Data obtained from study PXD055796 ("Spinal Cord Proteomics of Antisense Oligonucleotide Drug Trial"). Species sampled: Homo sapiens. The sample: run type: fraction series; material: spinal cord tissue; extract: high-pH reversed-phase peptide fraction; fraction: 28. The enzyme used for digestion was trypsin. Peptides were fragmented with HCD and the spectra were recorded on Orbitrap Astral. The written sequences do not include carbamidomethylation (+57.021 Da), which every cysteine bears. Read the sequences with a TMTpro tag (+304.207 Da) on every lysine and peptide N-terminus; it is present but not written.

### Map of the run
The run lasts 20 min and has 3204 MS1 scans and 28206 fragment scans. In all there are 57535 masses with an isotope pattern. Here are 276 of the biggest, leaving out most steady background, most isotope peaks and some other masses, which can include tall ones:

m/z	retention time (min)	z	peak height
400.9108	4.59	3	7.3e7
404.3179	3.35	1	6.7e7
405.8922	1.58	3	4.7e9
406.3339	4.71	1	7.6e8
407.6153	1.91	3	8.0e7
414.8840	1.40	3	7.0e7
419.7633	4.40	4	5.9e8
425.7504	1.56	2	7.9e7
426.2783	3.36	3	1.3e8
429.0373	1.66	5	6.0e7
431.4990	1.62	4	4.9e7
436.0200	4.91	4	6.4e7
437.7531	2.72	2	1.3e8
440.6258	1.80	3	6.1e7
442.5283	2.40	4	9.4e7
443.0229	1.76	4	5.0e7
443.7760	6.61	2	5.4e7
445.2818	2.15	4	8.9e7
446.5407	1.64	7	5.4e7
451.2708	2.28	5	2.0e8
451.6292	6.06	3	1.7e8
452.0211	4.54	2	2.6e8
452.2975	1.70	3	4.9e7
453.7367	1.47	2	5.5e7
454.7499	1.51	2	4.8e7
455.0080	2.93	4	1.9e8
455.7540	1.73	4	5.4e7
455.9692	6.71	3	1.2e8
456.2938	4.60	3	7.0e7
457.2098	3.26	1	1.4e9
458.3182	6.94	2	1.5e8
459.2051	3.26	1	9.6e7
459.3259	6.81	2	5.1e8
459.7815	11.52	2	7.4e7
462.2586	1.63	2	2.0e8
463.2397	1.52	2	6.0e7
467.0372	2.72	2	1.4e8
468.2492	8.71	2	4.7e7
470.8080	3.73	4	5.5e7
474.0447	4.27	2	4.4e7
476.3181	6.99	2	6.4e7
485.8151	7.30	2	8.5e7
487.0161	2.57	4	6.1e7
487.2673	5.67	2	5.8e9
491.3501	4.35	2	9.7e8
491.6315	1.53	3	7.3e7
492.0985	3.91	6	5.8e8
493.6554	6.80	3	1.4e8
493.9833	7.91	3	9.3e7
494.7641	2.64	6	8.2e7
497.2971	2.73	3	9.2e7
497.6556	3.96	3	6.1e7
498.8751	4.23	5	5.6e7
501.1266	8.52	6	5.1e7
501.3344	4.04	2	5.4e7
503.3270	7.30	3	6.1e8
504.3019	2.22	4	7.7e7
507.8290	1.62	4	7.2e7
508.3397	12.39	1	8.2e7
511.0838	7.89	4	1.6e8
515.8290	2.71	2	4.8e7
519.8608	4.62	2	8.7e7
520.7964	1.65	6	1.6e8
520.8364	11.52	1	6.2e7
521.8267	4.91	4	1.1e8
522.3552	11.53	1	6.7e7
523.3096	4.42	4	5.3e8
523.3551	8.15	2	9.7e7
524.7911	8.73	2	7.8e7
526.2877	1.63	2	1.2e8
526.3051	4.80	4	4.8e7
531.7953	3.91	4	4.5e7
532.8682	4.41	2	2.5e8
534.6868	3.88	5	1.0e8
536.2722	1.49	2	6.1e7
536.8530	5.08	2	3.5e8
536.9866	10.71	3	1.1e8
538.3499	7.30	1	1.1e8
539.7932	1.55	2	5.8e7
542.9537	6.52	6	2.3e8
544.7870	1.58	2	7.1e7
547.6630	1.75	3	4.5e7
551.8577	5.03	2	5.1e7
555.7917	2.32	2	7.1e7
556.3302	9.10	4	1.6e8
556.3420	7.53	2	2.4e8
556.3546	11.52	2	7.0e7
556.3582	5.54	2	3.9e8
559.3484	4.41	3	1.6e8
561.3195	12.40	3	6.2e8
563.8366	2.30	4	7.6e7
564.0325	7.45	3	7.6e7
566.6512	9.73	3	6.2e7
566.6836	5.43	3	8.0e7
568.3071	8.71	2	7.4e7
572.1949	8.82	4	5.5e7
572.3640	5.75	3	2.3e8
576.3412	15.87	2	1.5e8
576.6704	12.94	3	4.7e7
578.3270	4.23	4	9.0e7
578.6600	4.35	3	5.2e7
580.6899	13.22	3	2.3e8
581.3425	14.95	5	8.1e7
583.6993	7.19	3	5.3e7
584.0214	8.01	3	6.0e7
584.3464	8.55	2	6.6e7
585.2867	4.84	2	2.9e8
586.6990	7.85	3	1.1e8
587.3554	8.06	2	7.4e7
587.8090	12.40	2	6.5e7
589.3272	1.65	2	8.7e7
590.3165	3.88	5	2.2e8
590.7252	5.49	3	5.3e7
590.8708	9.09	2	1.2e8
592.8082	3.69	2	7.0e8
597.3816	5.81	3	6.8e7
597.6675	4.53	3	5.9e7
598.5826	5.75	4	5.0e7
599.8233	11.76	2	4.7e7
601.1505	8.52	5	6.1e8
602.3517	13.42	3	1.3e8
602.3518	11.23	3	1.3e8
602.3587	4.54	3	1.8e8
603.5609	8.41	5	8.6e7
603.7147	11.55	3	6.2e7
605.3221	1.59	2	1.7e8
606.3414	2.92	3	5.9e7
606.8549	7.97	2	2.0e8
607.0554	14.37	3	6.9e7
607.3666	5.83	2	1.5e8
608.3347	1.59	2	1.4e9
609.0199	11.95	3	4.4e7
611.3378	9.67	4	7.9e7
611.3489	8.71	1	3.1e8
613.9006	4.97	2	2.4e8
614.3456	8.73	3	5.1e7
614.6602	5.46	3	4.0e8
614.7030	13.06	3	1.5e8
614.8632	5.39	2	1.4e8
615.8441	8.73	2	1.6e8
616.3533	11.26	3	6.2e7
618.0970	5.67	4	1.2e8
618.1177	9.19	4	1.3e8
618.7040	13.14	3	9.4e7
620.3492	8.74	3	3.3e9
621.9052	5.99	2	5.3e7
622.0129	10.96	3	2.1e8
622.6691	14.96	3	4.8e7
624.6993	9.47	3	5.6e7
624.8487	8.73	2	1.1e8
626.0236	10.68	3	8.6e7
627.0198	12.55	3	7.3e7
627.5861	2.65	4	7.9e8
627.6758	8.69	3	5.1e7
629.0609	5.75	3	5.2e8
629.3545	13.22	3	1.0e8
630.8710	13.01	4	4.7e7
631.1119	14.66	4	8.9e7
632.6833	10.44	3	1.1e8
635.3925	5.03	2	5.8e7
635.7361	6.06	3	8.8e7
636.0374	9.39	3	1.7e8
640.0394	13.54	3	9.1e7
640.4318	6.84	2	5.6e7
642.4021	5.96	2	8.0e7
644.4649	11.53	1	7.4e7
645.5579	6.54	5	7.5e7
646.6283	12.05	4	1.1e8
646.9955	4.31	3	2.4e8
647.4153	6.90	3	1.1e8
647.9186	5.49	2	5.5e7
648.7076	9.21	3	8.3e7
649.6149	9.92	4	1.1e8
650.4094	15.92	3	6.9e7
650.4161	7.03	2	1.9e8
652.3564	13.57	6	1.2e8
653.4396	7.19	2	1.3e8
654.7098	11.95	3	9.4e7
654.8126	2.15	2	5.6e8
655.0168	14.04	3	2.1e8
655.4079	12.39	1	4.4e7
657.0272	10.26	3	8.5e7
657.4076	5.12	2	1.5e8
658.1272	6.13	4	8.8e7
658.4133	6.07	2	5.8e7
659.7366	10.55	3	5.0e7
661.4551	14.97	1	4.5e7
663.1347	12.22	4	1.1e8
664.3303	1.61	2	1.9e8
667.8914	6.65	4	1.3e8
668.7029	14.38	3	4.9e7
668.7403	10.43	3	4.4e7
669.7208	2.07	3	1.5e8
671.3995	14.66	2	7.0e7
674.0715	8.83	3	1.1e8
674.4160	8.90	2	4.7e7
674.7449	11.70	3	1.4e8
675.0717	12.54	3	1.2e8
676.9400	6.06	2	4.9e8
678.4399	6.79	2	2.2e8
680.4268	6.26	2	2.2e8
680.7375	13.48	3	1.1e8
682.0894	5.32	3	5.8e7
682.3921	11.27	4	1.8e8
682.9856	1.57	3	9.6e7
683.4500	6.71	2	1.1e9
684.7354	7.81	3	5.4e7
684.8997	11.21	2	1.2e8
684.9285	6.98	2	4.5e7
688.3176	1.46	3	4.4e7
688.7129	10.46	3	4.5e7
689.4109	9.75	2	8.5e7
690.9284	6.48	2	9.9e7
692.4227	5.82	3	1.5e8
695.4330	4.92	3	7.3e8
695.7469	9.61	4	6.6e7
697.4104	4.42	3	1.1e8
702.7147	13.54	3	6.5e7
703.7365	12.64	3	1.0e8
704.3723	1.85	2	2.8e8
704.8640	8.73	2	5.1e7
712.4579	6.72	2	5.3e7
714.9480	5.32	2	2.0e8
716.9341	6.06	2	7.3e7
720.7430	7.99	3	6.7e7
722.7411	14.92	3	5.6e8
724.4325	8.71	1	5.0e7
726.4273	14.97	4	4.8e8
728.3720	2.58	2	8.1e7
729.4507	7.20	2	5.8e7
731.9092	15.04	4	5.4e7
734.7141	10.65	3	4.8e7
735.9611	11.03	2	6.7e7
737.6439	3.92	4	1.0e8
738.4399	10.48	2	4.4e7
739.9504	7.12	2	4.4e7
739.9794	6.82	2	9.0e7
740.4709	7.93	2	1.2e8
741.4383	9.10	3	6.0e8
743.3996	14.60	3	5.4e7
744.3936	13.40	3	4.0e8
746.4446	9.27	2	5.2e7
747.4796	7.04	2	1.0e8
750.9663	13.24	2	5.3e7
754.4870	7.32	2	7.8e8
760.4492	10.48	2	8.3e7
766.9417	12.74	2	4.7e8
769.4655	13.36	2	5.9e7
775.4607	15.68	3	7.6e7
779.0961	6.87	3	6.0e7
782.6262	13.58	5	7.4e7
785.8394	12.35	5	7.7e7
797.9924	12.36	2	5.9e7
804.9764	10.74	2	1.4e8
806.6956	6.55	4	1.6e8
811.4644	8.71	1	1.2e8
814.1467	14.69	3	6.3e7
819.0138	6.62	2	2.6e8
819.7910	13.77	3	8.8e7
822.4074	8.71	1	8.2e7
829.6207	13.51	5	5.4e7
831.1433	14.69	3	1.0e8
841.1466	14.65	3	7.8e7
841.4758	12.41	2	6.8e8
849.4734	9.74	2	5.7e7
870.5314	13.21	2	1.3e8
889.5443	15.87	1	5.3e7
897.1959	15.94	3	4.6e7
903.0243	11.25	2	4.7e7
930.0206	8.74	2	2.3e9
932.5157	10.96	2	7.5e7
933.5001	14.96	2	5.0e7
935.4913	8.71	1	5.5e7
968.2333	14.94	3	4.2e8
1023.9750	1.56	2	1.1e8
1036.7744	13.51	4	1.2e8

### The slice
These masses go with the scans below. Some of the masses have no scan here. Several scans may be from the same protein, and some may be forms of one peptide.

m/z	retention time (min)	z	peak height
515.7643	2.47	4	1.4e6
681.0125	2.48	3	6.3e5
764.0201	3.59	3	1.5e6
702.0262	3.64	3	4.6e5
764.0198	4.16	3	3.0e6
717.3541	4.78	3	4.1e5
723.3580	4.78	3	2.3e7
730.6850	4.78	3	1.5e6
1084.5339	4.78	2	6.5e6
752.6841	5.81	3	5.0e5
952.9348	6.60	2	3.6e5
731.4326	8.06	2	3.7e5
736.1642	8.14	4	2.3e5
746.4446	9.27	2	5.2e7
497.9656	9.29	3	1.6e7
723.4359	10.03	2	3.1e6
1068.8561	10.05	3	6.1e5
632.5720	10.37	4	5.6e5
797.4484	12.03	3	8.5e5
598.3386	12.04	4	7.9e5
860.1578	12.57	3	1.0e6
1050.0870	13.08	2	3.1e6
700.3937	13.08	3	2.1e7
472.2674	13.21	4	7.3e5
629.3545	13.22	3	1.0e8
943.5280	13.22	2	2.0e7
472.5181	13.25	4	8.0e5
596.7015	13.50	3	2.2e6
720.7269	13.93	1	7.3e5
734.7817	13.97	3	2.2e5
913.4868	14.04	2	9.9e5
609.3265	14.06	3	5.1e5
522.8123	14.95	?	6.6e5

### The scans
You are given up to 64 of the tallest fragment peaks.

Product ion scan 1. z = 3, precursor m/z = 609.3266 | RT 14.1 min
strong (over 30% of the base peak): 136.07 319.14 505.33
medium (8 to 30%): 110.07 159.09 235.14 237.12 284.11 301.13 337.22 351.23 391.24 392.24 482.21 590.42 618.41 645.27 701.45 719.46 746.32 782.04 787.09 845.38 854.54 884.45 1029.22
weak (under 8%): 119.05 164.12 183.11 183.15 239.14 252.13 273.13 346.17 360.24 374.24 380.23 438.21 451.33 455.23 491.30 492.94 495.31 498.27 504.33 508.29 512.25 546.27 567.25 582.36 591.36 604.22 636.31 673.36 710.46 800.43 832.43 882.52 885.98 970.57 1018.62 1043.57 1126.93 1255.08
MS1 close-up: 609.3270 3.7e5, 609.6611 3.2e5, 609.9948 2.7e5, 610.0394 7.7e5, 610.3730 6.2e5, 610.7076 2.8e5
Match: SIITYVVTYYHY [high]
Protein: Spectrin beta chain, non-erythrocytic 1 (SPTBN1, Q01082)
Fragment ions:
Imm-Y 136.07
y2 319.14
b2 505.33
b4 719.46
Imm-H 110.07
b4-H2O 701.45
b3 618.41
y3 482.21
y2-H2O 301.13
y5 746.32
b1 392.24
y6 845.38
y4 645.27
a3 590.42
b5 882.52

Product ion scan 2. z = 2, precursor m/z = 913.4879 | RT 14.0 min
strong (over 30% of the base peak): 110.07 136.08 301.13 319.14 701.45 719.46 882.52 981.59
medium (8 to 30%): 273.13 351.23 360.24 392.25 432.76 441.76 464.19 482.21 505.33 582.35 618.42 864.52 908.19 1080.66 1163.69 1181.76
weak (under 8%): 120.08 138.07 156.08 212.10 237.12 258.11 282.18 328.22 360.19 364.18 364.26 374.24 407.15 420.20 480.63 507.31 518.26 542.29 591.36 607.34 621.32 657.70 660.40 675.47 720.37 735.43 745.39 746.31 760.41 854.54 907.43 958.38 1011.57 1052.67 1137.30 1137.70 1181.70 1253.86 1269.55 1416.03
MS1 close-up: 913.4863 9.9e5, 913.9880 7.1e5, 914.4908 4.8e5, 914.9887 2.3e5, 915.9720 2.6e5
Same neutral mass as scan 1, in a different charge state and at about the same time. The peaks in common include that scan's b1, b2, b3, b4, b5, y2, y3 and y5.
Match: SIITYVVTYYHY [high]
Protein: Spectrin beta chain, non-erythrocytic 1 (SPTBN1, Q01082)
Fragment ions:
Imm-H 110.07
y2 319.14
Imm-Y 136.08
b6 981.59
y2-H2O 301.13
b4 719.46
b5 882.52
b4-H2O 701.45
b8-H2O 1163.69
b1 392.25
b2 505.33
b7 1080.66
y3-H2O 464.19
b3 618.42
y3 482.21
b5-H2O 864.52
b8 1181.70
y5 746.31
internal IIT 328.22
a1 364.26
a7 1052.67
internal TYV 364.18

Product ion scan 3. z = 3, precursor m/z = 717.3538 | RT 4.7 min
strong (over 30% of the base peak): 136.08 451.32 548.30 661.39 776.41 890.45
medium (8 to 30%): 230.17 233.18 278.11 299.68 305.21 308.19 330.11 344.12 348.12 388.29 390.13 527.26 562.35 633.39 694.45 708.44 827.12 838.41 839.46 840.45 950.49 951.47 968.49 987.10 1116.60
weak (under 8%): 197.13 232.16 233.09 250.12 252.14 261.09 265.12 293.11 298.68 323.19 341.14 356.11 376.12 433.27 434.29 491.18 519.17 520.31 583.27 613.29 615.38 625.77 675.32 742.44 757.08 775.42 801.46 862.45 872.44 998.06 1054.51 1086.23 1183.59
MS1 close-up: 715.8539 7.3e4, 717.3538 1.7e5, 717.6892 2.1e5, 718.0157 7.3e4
Match: NEIDNYEED[Dehydrated]YQK [medium]; NEIDNYEE[Dehydrated]DYQK [very low]
The site of the modification is ambiguous.
Protein: Spectrin beta chain, non-erythrocytic 1 (SPTBN1, Q01082)
Fragment ions under the best match:
Imm-Y 136.08
b2 548.30
y1 451.32
b3 661.39
b4 776.41
b5 890.45
whole tag 305.21
y5 968.49
y2-NH3 562.35
internal ED[Dehydrated]Y 390.13
a3 633.39
y5-NH3 951.47
y4 839.46
internal NY 278.11
y5-H2O 950.49
y1-NH3 434.29
internal NY-CO 250.12
b5-H2O 872.44
y3 742.44
internal D[Dehydrated]Y-CO 233.09
internal YEED[Dehydrated] 519.17
internal D[Dehydrated]Y 261.09
a2 520.31
internal EED[Dehydrated] 356.11
internal YE 293.11
internal YE-CO 265.12

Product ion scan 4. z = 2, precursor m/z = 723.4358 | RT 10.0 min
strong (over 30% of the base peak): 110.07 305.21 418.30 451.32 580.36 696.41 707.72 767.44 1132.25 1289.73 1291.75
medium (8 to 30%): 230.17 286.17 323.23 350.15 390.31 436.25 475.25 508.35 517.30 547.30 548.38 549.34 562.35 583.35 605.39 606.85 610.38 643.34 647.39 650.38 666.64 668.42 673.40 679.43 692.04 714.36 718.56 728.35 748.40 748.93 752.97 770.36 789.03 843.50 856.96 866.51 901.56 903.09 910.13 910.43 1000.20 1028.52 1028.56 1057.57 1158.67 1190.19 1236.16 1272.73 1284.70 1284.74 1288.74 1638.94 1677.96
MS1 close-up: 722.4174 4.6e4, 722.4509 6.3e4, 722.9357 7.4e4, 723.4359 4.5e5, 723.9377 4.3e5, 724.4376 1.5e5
Match: LMFAVEK [high]
Protein: Protein odr-4 homolog (ODR4, Q5SWX8)
Fragment ions:
b1 418.30
b3 696.41
b4 767.44
y2 580.36
whole tag 305.21
y1 451.32
y2-H2O 562.35
y3 679.43
b5 866.51
internal MFA 350.15
y6 1028.56
a1 390.31
b2 549.34
a3 668.42

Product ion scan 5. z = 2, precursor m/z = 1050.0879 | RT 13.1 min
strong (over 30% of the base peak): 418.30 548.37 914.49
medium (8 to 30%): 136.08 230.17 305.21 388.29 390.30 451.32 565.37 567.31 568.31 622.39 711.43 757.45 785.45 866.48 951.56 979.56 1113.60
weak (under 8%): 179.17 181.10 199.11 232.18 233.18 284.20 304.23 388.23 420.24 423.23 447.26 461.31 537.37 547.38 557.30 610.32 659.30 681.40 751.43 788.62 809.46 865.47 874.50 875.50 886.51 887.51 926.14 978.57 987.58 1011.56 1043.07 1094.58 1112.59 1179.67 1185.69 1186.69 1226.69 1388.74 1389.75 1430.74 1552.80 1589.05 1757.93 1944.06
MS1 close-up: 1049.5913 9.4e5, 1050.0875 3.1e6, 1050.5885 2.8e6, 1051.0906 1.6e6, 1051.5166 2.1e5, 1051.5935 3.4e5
Match: LFGYEPTIYYPK [high]
Protein: NAD(P)H-hydrate epimerase (NAXE, Q8NCW5)
Fragment ions:
y2 548.37
b5 914.49
b1 418.30
whole tag 305.21
b2 565.37
y1 451.32
a1 390.30
b4 785.45
y3 711.43
b3 622.39
Imm-Y 136.08
a4 757.45
b7 iso1 1113.60
b9 iso1 1389.75
b7 1112.59
b7-H2O 1094.58
internal PT-H2O 181.10
b9 1388.74
y5 987.58
b6 1011.56
internal PT 199.11
y4 874.50
y7 1185.69
a2 537.37

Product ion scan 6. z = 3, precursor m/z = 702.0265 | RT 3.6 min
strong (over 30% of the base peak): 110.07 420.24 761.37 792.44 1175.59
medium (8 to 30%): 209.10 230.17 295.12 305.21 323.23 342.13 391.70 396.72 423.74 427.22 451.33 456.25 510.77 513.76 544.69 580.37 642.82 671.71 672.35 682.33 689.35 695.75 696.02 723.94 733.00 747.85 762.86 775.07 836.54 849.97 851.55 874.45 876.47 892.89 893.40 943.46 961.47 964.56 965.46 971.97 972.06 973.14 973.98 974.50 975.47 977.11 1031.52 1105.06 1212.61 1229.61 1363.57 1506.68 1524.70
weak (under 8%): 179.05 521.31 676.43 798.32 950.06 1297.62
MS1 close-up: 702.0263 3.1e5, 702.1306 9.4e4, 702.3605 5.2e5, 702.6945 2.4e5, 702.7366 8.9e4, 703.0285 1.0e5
Match: DPEDISVDHPDEK [high]
Protein: Spectrin beta chain, non-erythrocytic 1 (SPTBN1, Q01082)
Fragment ions:
y4 792.44
Imm-H 110.07
b4 761.37
b1 420.24
b8 1175.59
y2 580.37
b6-H2O 943.46
y5-H2O++ 456.25
y4++ 396.72
internal PED 342.13
b11 1524.70
prec-H2O+++ 696.02
b6 961.47
b5 874.45
b11-H2O 1506.68
b11++ 762.86
y8-H2O 1212.61
y6-H2O++ 513.76
whole tag 305.21
y9++ 672.35

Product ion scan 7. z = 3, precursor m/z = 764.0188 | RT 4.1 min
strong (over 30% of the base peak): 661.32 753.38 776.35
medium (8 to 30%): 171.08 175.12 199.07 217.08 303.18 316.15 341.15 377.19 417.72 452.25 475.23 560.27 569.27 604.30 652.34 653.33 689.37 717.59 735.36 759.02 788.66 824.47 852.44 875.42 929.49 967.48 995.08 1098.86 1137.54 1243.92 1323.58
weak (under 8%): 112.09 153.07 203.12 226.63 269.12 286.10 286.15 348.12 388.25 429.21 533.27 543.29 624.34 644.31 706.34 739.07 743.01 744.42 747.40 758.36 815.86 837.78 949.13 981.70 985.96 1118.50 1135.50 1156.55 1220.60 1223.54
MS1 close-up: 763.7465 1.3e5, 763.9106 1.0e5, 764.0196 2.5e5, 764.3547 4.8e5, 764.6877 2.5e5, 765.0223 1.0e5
Match: M[Oxidation]AETVDTSEMVN[Deamidated]GATEQR [high]
Protein: Spectrin beta chain, non-erythrocytic 1 (SPTBN1, Q01082)
Fragment ions:
y6 661.32
y7 776.35
b4 753.38
y2 303.18
b3 652.34
b5 852.44
y1 175.12
internal DT 217.08
y8 875.42
internal DT-H2O 199.07
internal TVD 316.15
b6 967.48
b4-H2O 735.36
b8-H2O 1137.54
y5 604.30
b4-CH4SO 689.37
b1 452.25
y12 1323.58
Imm-R-NH3 112.09
y4 533.27
b9-CH4SO 1220.60
y2-NH3 286.15
internal SEM 348.12
y10 1135.50
y8-H2O++ 429.21
a3 624.34

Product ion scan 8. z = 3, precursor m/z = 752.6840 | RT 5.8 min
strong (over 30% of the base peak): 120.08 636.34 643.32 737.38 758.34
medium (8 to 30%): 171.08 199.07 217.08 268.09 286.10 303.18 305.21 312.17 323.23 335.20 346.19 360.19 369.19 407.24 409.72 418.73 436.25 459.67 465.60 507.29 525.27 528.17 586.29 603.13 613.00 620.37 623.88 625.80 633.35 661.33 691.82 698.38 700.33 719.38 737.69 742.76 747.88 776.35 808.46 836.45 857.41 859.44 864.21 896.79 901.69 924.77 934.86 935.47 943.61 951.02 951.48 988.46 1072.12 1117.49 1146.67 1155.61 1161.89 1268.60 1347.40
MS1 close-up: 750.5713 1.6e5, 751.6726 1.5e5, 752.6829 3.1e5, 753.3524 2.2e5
Match: MAETVDTSEMVN[Ammonia-loss]GATEQR [medium]
Protein: Spectrin beta chain, non-erythrocytic 1 (SPTBN1, Q01082), if the peptide is right
Fragment ions:
b4 737.38
y6-H2O 643.32
y7 758.34
b3 636.34
y8 857.41
b5 836.45
b1 436.25
b4-H2O 719.38
b6 951.48
y6 661.33
y2 303.18
y10 1117.49
b2 507.29
y5-H2O 586.29
b9 1268.60
whole tag 305.21
a5 808.46
y9 988.46

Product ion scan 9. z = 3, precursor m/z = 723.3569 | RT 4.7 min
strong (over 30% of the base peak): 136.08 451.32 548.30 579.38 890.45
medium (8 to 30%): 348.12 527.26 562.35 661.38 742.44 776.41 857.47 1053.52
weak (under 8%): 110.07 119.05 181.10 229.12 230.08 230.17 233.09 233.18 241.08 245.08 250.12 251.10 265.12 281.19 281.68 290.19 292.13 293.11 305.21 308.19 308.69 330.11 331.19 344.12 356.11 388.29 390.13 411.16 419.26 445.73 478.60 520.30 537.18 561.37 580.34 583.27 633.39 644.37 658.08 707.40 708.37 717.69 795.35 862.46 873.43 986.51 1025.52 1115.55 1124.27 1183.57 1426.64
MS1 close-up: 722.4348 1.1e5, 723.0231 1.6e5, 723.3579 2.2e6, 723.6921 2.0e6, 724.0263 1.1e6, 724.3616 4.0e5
Match: NEIDNYEEDYQK [high]
Protein: Spectrin beta chain, non-erythrocytic 1 (SPTBN1, Q01082)
Fragment ions:
Imm-Y 136.08
y1 451.32
b2 548.30
b5 890.45
y2 579.38
b4 776.41
b3 661.38
y2-NH3 562.35
b6 1053.52
y3 742.44
y4 857.47
b1 419.26
y5 986.51
internal DN 230.08
internal ID 229.12
internal YE 293.11
whole tag 305.21
a3 633.39
a2 520.30
b5-NH3 873.43
internal YE-CO 265.12
a5 862.46
internal ED 245.08
prec-NH3+++ 717.69
y2-H2O 561.37
y2-NH3++ 281.68
a6 1025.52
y6 1115.55
internal YQ 292.13
y2++ 290.19
internal YEED 537.18

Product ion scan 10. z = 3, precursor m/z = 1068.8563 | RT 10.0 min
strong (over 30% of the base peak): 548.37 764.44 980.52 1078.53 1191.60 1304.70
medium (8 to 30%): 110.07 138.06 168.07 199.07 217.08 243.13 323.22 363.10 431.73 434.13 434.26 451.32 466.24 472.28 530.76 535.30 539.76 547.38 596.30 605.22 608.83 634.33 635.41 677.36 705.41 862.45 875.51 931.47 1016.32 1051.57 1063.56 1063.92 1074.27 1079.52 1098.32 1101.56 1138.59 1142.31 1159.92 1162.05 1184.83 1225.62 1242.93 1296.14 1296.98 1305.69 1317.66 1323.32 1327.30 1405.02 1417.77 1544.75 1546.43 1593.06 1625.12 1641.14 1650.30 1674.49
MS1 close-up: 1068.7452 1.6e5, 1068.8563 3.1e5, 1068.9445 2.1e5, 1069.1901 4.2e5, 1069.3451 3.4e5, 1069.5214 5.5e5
Match: EAELDSELIIESCDASSASEESPK [high]
Protein: Reticulon-1 (RTN1, Q16799)
Fragment ions:
y2 548.37
b8 1191.60
b7 1078.53
y4 764.44
y6 980.52
b5 862.45
y3 635.41
y8 1138.59
y9 1225.62
y1 451.32
b1 434.26
b10 1417.77
internal EL 243.13
internal SE-H2O 199.07
internal SCDA 434.13
internal SE 217.08
b6-H2O 931.47
b3 634.33
internal SCD 363.10

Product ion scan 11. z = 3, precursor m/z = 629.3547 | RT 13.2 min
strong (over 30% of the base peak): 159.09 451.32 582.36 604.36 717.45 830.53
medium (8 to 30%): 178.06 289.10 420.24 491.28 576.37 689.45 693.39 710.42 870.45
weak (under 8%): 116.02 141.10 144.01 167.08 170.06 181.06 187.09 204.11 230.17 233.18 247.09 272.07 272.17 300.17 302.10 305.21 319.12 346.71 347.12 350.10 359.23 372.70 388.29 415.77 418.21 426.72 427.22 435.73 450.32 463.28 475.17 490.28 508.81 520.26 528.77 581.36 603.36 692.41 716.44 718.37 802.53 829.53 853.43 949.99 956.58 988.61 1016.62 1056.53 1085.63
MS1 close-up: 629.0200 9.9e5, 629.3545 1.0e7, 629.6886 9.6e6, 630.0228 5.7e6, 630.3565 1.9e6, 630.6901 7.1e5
Match: DALLLWCQMK [high]
Protein: Spectrin beta chain, non-erythrocytic 1 (SPTBN1, Q01082) (or a close relative)
Fragment ions:
b4 717.45
Imm-W 159.09
b3 604.36
b5 830.53
y1 451.32
y2 582.36
b2 491.28
y3 710.42
y4 870.45
b1 420.24
y3-NH3 693.39
internal CQ 289.10
a4 689.45
a3 576.37
whole tag 305.21
y4-NH3++ 427.22
internal WC 347.12
b6 1016.62
y3-H2O 692.41
a5 802.53
internal LW 300.17
y5 1056.53
internal WC-CO 319.12
a2 463.28
internal LW-CO 272.17
y4++ 435.73
y4-NH3 853.43
y5++ 528.77
a6 988.61
internal WCQ 475.17
y5-NH3++ 520.26

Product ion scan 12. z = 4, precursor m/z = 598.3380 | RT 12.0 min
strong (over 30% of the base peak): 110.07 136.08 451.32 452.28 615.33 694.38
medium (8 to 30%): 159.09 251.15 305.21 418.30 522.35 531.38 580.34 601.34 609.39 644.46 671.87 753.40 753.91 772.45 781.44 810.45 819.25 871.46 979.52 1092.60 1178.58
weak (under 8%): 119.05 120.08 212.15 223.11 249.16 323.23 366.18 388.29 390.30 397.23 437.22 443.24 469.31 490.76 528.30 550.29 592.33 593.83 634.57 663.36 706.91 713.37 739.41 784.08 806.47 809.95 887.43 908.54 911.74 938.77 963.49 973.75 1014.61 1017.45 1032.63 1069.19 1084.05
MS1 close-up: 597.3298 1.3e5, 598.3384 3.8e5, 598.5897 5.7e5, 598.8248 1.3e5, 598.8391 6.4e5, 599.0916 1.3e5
Match: FQNVADLHLYLYSAK [high]
Protein: Glycine--tRNA ligase (GARS1, P41250)
Fragment ions:
Imm-Y 136.08
y1 451.32
b8++ 615.33
Imm-H 110.07
b3 694.38
b1 452.28
b10++ iso1 753.91
y2 522.35
y3 609.39
b10++ 753.40
b7 1092.60
b6 979.52
b2 580.34
b9++ 671.87
internal LH 251.15
whole tag 305.21
y4 772.45
b11++ iso1 810.45
b11++ 809.95
b9-NH3++ 663.36
Imm-F 120.08
prec-H2O++++ 593.83
internal ADLH 437.22

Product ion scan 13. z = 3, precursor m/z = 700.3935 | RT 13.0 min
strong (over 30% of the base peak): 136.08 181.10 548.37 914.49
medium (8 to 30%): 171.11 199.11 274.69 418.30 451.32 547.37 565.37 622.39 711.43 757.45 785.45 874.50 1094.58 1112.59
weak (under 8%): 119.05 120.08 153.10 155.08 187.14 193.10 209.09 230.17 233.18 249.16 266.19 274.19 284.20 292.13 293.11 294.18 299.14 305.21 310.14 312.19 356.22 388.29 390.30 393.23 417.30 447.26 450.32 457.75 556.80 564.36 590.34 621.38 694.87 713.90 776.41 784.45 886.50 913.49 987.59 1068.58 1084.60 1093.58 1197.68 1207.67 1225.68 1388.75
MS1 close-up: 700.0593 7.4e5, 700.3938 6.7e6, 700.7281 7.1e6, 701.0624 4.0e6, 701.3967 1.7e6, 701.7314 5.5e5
Same neutral mass as scan 5, in a different charge state and at about the same time. Shared peaks include that scan's b5, b7, b9, y1, y2, y3, y4 and y5.
Match: LFGYEPTIYYPK [high]
Protein: NAD(P)H-hydrate epimerase (NAXE, Q8NCW5)
Fragment ions:
y2 548.37
b5 914.49
Imm-Y 136.08
internal PT-H2O 181.10
b4 785.45
y1 451.32
b3 622.39
y2++ 274.69
b7-H2O 1094.58
b7 1112.59
b1 418.30
y3 711.43
b2 565.37
internal PT 199.11
internal PT-CO 171.11
y4 874.50
a4 757.45
whole tag 305.21
a5 886.50
internal PTI-H2O 294.18
a1 390.30
internal PTI 312.19
b8 1225.68
internal YE 293.11
b9 1388.75
a7 1084.60
b8-H2O 1207.67
a8 1197.68
y3++ 356.22
Imm-F 120.08
y5 987.59

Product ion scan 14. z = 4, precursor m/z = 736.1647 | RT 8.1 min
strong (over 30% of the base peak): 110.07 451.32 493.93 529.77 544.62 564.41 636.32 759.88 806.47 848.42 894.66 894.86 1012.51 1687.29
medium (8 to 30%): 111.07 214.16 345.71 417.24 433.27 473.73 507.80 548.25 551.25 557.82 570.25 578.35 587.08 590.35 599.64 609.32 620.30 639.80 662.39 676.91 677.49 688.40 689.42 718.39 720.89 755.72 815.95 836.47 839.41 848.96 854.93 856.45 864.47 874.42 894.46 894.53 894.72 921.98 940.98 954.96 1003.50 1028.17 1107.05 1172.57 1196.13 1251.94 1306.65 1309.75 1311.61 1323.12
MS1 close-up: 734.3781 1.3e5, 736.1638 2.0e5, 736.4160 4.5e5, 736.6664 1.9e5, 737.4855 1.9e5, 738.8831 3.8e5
Match: M[Oxidation]PLATSTDHGHNLQTVQLLIK [fairly high]
Protein: Spectrin beta chain, non-erythrocytic 1 (SPTBN1, Q01082)
Fragment ions:
Imm-H 110.07
y2 564.41
y1 451.32
b16++ 1012.51
b13++ 848.42
b18+++ 755.72
y13-NH3++ 894.53
b16-H2O++ 1003.50
b3 662.39
y3 677.49
b13-H2O++ 839.41

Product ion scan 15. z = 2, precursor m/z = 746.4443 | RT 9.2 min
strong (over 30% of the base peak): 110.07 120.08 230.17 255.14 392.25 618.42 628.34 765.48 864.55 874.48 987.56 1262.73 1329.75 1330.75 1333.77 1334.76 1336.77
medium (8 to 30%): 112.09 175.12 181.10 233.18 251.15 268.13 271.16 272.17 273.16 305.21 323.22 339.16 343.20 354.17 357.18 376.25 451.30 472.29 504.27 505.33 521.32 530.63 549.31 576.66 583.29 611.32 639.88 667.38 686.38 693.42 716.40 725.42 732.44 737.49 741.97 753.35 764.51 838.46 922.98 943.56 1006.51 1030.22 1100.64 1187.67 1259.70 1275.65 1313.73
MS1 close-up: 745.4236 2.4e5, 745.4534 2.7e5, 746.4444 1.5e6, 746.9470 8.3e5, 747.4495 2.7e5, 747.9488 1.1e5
Match: SILFVPTSAPR [high]
Protein: Endoplasmin (HSP90B1, P14625)
Fragment ions:
b5 864.55
b4 765.48
y6 628.34
y9 987.56
b3 618.42
b1 392.25
y2-NH3 255.14
y8 874.48
Imm-F 120.08
y2 272.17
b2 505.33
y1 175.12
Imm-R-NH3 112.09
whole tag 305.21
y6-NH3 611.32
y10 1100.64
internal PTSA 357.18

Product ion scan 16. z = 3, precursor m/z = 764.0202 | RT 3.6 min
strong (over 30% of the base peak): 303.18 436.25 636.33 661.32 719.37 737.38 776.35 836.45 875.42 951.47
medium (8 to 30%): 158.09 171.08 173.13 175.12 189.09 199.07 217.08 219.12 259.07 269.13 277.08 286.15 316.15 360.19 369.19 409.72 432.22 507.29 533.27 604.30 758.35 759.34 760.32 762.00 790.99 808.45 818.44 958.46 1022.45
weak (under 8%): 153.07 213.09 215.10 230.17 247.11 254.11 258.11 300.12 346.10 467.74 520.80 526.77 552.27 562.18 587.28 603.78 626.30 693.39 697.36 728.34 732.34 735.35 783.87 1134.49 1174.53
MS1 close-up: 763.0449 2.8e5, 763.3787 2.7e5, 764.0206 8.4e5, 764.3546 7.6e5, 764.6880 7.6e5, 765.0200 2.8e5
Same precursor as scan 7. A modification may sit on another residue here, which would move the fragments between the two sites. Shared peaks include scan 7's y1, y2, y4, y5, y6, y7 and y8.
Match: MAETVDTSEM[Oxidation]VN[Deamidated]GATEQR [high]
Protein: Spectrin beta chain, non-erythrocytic 1 (SPTBN1, Q01082)
Fragment ions:
y7 776.35
y6 661.32
b4 737.38
b3 636.33
b4-H2O 719.37
y2 303.18
b1 436.25
b6 951.47
y8 875.42
b5 836.45
y1 175.12
prec-NH3+++ 758.35
internal M[Oxidation]V-CO 219.12
b5-H2O 818.44
internal DT 217.08
b2 507.29
internal DT-H2O 199.07
y5 604.30
y3 432.22
internal EM[Oxidation]-H2O 259.07
y4 533.27
internal TVD 316.15
y9-CH4SO 958.46
internal TS 189.09
y2-NH3 286.15
internal EM[Oxidation] 277.08
y9 1022.45
y1-NH3 158.09
internal TS-H2O 171.08
a5 808.45
y11-CH4SO 1174.53
internal EQ 258.11
y5-NH3 587.28
internal M[Oxidation]V 247.11
internal VD 215.10

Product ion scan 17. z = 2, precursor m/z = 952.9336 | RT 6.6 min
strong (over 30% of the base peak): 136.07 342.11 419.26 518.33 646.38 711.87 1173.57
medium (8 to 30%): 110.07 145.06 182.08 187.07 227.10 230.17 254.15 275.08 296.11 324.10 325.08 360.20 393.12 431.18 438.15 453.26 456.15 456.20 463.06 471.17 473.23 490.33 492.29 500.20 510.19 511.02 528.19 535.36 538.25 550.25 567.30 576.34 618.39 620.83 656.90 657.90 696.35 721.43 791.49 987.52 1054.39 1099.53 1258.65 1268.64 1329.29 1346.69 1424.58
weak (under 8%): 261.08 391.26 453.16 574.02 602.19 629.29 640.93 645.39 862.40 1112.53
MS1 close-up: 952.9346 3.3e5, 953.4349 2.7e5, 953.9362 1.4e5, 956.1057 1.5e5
Match: NVQPEDEGIYNCY [high]
Protein: Sodium channel regulatory subunit beta-2 (SCN2B, O60939)
Fragment ions:
b3 646.38
b2 518.33
Imm-Y 136.07
b1 419.26
b8 1173.57
y2 342.11
internal NC 275.08
a2 490.33
internal PEDE 471.17
y3 456.15
a3 618.39
b9-H2O 1268.64
y2-H2O 324.10
internal PE 227.10
internal EG 187.07
y1 182.08
internal PEDEG 528.19
y4-NH3 602.19
a1 391.26

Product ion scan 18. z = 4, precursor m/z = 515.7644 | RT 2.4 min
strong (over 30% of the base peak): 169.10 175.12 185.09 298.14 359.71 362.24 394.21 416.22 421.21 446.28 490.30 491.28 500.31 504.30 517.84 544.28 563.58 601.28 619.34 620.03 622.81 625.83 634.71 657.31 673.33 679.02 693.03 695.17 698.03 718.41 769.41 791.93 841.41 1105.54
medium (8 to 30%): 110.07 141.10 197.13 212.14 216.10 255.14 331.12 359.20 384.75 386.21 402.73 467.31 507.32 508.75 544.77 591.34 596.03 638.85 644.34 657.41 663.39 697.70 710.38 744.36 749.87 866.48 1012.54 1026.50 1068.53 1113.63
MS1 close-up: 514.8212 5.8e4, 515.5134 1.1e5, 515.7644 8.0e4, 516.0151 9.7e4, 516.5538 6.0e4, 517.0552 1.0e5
Match: GEQVSQN[Deamidated]GLPAEQGSPR at M+1 [fairly high]
Protein: Spectrin beta chain, non-erythrocytic 1 (SPTBN1, Q01082)
Fragment ions:
b3 619.34
b2 491.28
y8 841.41
y4 416.22
b1 362.24
y8++ 421.21
y1 175.12
b4 718.41
b8 1105.54
y6 673.33
y5 544.28
internal PAE 298.14
internal SQN[Deamidated] 331.12
a3 591.34
y2-NH3 255.14
y3 359.20
y7 744.36

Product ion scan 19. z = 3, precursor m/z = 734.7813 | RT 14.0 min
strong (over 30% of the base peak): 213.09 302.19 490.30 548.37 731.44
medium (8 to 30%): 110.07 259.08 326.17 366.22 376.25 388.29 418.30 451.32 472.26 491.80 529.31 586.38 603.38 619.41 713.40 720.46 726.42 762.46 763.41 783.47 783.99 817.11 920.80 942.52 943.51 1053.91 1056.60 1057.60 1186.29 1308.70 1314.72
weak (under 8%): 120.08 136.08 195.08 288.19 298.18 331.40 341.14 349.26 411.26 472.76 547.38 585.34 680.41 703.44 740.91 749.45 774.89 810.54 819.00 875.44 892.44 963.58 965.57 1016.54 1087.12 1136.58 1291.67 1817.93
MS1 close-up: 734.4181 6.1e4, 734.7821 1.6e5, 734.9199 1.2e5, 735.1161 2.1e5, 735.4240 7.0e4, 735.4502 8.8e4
Match: AGGIQPDLLISLTAPK [high]
Protein: NAD(P)H-hydrate epimerase (NAXE, Q8NCW5)
Fragment ions:
y2 548.37
b5 731.44
b3 490.30
b4 603.38
y1 451.32
b7 943.51
y3 619.41
internal PDL 326.17
b1 376.25
b8 iso1 1057.60
y4 720.46
b8 1056.60
y4-NH3 703.44
internal QPD 341.14

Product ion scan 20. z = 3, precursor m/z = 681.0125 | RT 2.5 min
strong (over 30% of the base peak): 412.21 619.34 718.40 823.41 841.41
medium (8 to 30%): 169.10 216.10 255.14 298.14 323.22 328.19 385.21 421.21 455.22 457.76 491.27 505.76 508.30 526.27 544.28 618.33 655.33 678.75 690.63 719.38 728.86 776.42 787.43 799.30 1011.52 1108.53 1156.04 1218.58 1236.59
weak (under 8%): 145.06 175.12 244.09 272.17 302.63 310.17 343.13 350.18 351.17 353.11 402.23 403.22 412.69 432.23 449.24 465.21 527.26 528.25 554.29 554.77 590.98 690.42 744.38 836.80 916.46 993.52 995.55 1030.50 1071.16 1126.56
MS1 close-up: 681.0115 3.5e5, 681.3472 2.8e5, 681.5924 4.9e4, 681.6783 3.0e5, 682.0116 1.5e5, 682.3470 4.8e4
Match: GEQVSQN[Ammonia-loss]GLPAEQGSPR [low]; GEQVSQ[Ammonia-loss]NGLPAEQGSPR [very low]
The site of the modification is ambiguous.
Protein: Spectrin beta chain, non-erythrocytic 1 (SPTBN1, Q01082), if the peptide is right
Fragment ions under the best match:
b3 619.34
y8 841.41
y8-H2O 823.41
y8-H2O++ 412.21
b4 718.40
internal PAE 298.14
y10 1011.52
y11 1108.53
b2 491.27
y2-NH3 255.14
internal PA 169.10
b5-H2O 787.43
y12-H2O 1218.58
y5-H2O 526.27
y8++ 421.21
y12 1236.59
y5 544.28
internal SQ 216.10
y10-H2O 993.52
y8-NH3++ 412.69
y2 272.17
y1 175.12
y5-NH3 527.26
b6-NH3 916.46
y11++ 554.77
b7 1030.50
internal GS 145.06

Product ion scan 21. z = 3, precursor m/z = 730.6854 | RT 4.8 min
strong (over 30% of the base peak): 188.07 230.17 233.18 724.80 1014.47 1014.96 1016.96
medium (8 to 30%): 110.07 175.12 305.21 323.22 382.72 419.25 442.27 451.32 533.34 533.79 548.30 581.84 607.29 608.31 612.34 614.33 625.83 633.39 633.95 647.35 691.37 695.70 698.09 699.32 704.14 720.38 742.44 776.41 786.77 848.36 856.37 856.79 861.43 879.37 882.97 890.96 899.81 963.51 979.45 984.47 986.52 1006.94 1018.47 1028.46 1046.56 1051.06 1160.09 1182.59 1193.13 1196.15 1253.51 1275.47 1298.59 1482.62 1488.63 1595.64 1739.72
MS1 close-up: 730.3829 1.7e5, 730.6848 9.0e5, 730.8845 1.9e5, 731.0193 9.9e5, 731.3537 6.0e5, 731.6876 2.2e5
Match: NEIDNYEEDYQK with a sodium ion in place of a proton (+21.982 Da) (unlocalised) [low]
Protein: Spectrin beta chain, non-erythrocytic 1 (SPTBN1, Q01082), if the peptide is right
Fragment ions:
whole tag 305.21
b2 548.30
y3 742.44
b4 776.41
a3 633.39
y1 451.32
y8-NH3++ 699.32
b1 419.25
b11 1739.72
y5 986.52

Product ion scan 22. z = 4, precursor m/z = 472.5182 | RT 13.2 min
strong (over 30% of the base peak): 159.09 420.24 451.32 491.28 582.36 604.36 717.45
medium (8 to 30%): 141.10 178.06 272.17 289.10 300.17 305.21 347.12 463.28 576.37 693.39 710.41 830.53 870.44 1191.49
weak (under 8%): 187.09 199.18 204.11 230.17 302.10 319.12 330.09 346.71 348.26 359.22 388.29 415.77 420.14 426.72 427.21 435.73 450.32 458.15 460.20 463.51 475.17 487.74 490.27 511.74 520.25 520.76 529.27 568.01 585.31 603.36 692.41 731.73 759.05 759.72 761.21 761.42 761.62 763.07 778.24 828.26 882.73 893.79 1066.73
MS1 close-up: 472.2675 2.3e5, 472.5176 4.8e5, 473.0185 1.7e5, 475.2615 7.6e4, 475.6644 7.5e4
Match: DALLLWCQMK at M+1 [high]
Protein: Spectrin beta chain, non-erythrocytic 1 (SPTBN1, Q01082) (or a close relative)
Fragment ions:
y1 451.32
b3 604.36
b2 491.28
Imm-W 159.09
b4 717.45
b1 420.24
y2 582.36
b5 830.53
internal CQ 289.10
a3 576.37
y3 710.41
y4 870.44
a2 463.28
y3-NH3 693.39
internal LW 300.17
internal LW-CO 272.17
internal WC 347.12
whole tag 305.21
internal WC-CO 319.12
y5-NH3++ 520.25
y4++ 435.73
y4-NH3++ 427.21
internal WCQ 475.17
y6++ 585.31
internal CQM 420.14
internal LWC 460.20

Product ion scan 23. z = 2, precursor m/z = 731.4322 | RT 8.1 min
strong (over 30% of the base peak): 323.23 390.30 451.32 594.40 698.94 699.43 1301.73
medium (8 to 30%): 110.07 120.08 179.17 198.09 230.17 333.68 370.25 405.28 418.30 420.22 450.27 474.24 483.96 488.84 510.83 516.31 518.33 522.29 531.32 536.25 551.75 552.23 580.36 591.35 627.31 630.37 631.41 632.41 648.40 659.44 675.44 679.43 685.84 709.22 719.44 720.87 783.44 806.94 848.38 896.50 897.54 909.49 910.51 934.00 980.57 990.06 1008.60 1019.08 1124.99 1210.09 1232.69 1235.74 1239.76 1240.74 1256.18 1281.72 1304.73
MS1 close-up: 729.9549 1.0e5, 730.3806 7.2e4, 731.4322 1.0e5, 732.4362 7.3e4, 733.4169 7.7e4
Relative to scan 4, this peptide measures about 15.99 Da heavier. Recurring here: scan 4's b1, y1, y2 and y3. Shifted by that mass: scan 4's b4 to 783.44.
Match: LM[Oxidation]FAVEK [high]
Protein: Protein odr-4 homolog (ODR4, Q5SWX8)
Fragment ions:
prec-CH4SO++ 699.43
y1 451.32
a1 390.30
y2 580.36
b4-CH4SO 719.44
y5 897.54
y3 679.43
Imm-F 120.08
y6-CH4SO 980.57
b4 783.44
b1 418.30
b3-CH4SO 648.40

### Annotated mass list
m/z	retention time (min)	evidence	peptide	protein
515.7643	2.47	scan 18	GEQVSQN[Deamidated]GLPAEQGSPR at M+1	SPTBN1
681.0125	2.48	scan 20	GEQVSQN[Ammonia-loss]GLPAEQGSPR (only a guess)	SPTBN1, if the peptide is right
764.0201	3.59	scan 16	MAETVDTSEM[Oxidation]VN[Deamidated]GATEQR	SPTBN1
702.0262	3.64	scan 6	DPEDISVDHPDEK	SPTBN1
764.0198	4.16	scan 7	M[Oxidation]AETVDTSEMVN[Deamidated]GATEQR	SPTBN1
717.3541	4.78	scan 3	NEIDNYEED[Dehydrated]YQK (site uncertain)	SPTBN1
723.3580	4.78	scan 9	NEIDNYEEDYQK	SPTBN1
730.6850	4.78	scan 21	NEIDNYEEDYQK + a sodium ion in place of a proton (+21.982 Da) (site open) (only a guess)	SPTBN1, if the peptide is right
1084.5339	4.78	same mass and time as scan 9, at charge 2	NEIDNYEEDYQK	SPTBN1
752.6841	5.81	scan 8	MAETVDTSEMVN[Ammonia-loss]GATEQR (uncertain)	SPTBN1, if the peptide is right
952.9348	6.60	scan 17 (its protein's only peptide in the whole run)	NVQPEDEGIYNCY	SCN2B (rests on one peptide)
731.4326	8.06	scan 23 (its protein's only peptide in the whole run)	LM[Oxidation]FAVEK	ODR4 (rests on one peptide)
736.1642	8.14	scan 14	M[Oxidation]PLATSTDHGHNLQTVQLLIK	SPTBN1
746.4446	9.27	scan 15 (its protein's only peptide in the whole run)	SILFVPTSAPR	HSP90B1 (rests on one peptide)
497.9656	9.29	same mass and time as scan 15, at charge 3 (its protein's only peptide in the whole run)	SILFVPTSAPR	HSP90B1 (rests on one peptide)
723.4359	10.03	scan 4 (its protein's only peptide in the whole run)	LMFAVEK	ODR4 (rests on one peptide)
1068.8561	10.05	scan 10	EAELDSELIIESCDASSASEESPK	RTN1
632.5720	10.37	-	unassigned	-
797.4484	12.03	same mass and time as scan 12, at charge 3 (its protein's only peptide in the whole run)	FQNVADLHLYLYSAK	GARS1 (rests on one peptide)
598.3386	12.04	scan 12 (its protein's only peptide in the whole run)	FQNVADLHLYLYSAK	GARS1 (rests on one peptide)
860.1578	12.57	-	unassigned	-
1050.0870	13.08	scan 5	LFGYEPTIYYPK	NAXE
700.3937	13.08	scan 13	LFGYEPTIYYPK	NAXE
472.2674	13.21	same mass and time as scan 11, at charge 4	DALLLWCQMK	SPTBN1 (or a close relative)
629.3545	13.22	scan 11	DALLLWCQMK	SPTBN1 (or a close relative)
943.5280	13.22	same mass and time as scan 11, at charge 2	DALLLWCQMK	SPTBN1 (or a close relative)
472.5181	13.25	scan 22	DALLLWCQMK at M+1	SPTBN1 (or a close relative)
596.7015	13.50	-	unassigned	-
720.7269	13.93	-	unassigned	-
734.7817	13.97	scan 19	AGGIQPDLLISLTAPK	NAXE
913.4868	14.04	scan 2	SIITYVVTYYHY	SPTBN1
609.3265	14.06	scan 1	SIITYVVTYYHY	SPTBN1
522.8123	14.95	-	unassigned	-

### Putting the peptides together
- Scans 1, 2, 3, 6, 7, 9, 11, 14, 16, 18 and 22: 7 peptides of Spectrin beta chain, non-erythrocytic 1 (SPTBN1, Q01082). These scans cover residues 177-186, 252-276, 1109-1120, 1505-1525 and 2124-2158 of its 2364 residues. 1 of the peptides could also come from a close relative. Scans 8, 20 and 21 may belong here too.
- Scans 5, 13 and 19: 2 peptides of NAD(P)H-hydrate epimerase (NAXE, Q8NCW5). These scans cover residues 133-144 and 230-245 of its 288 residues.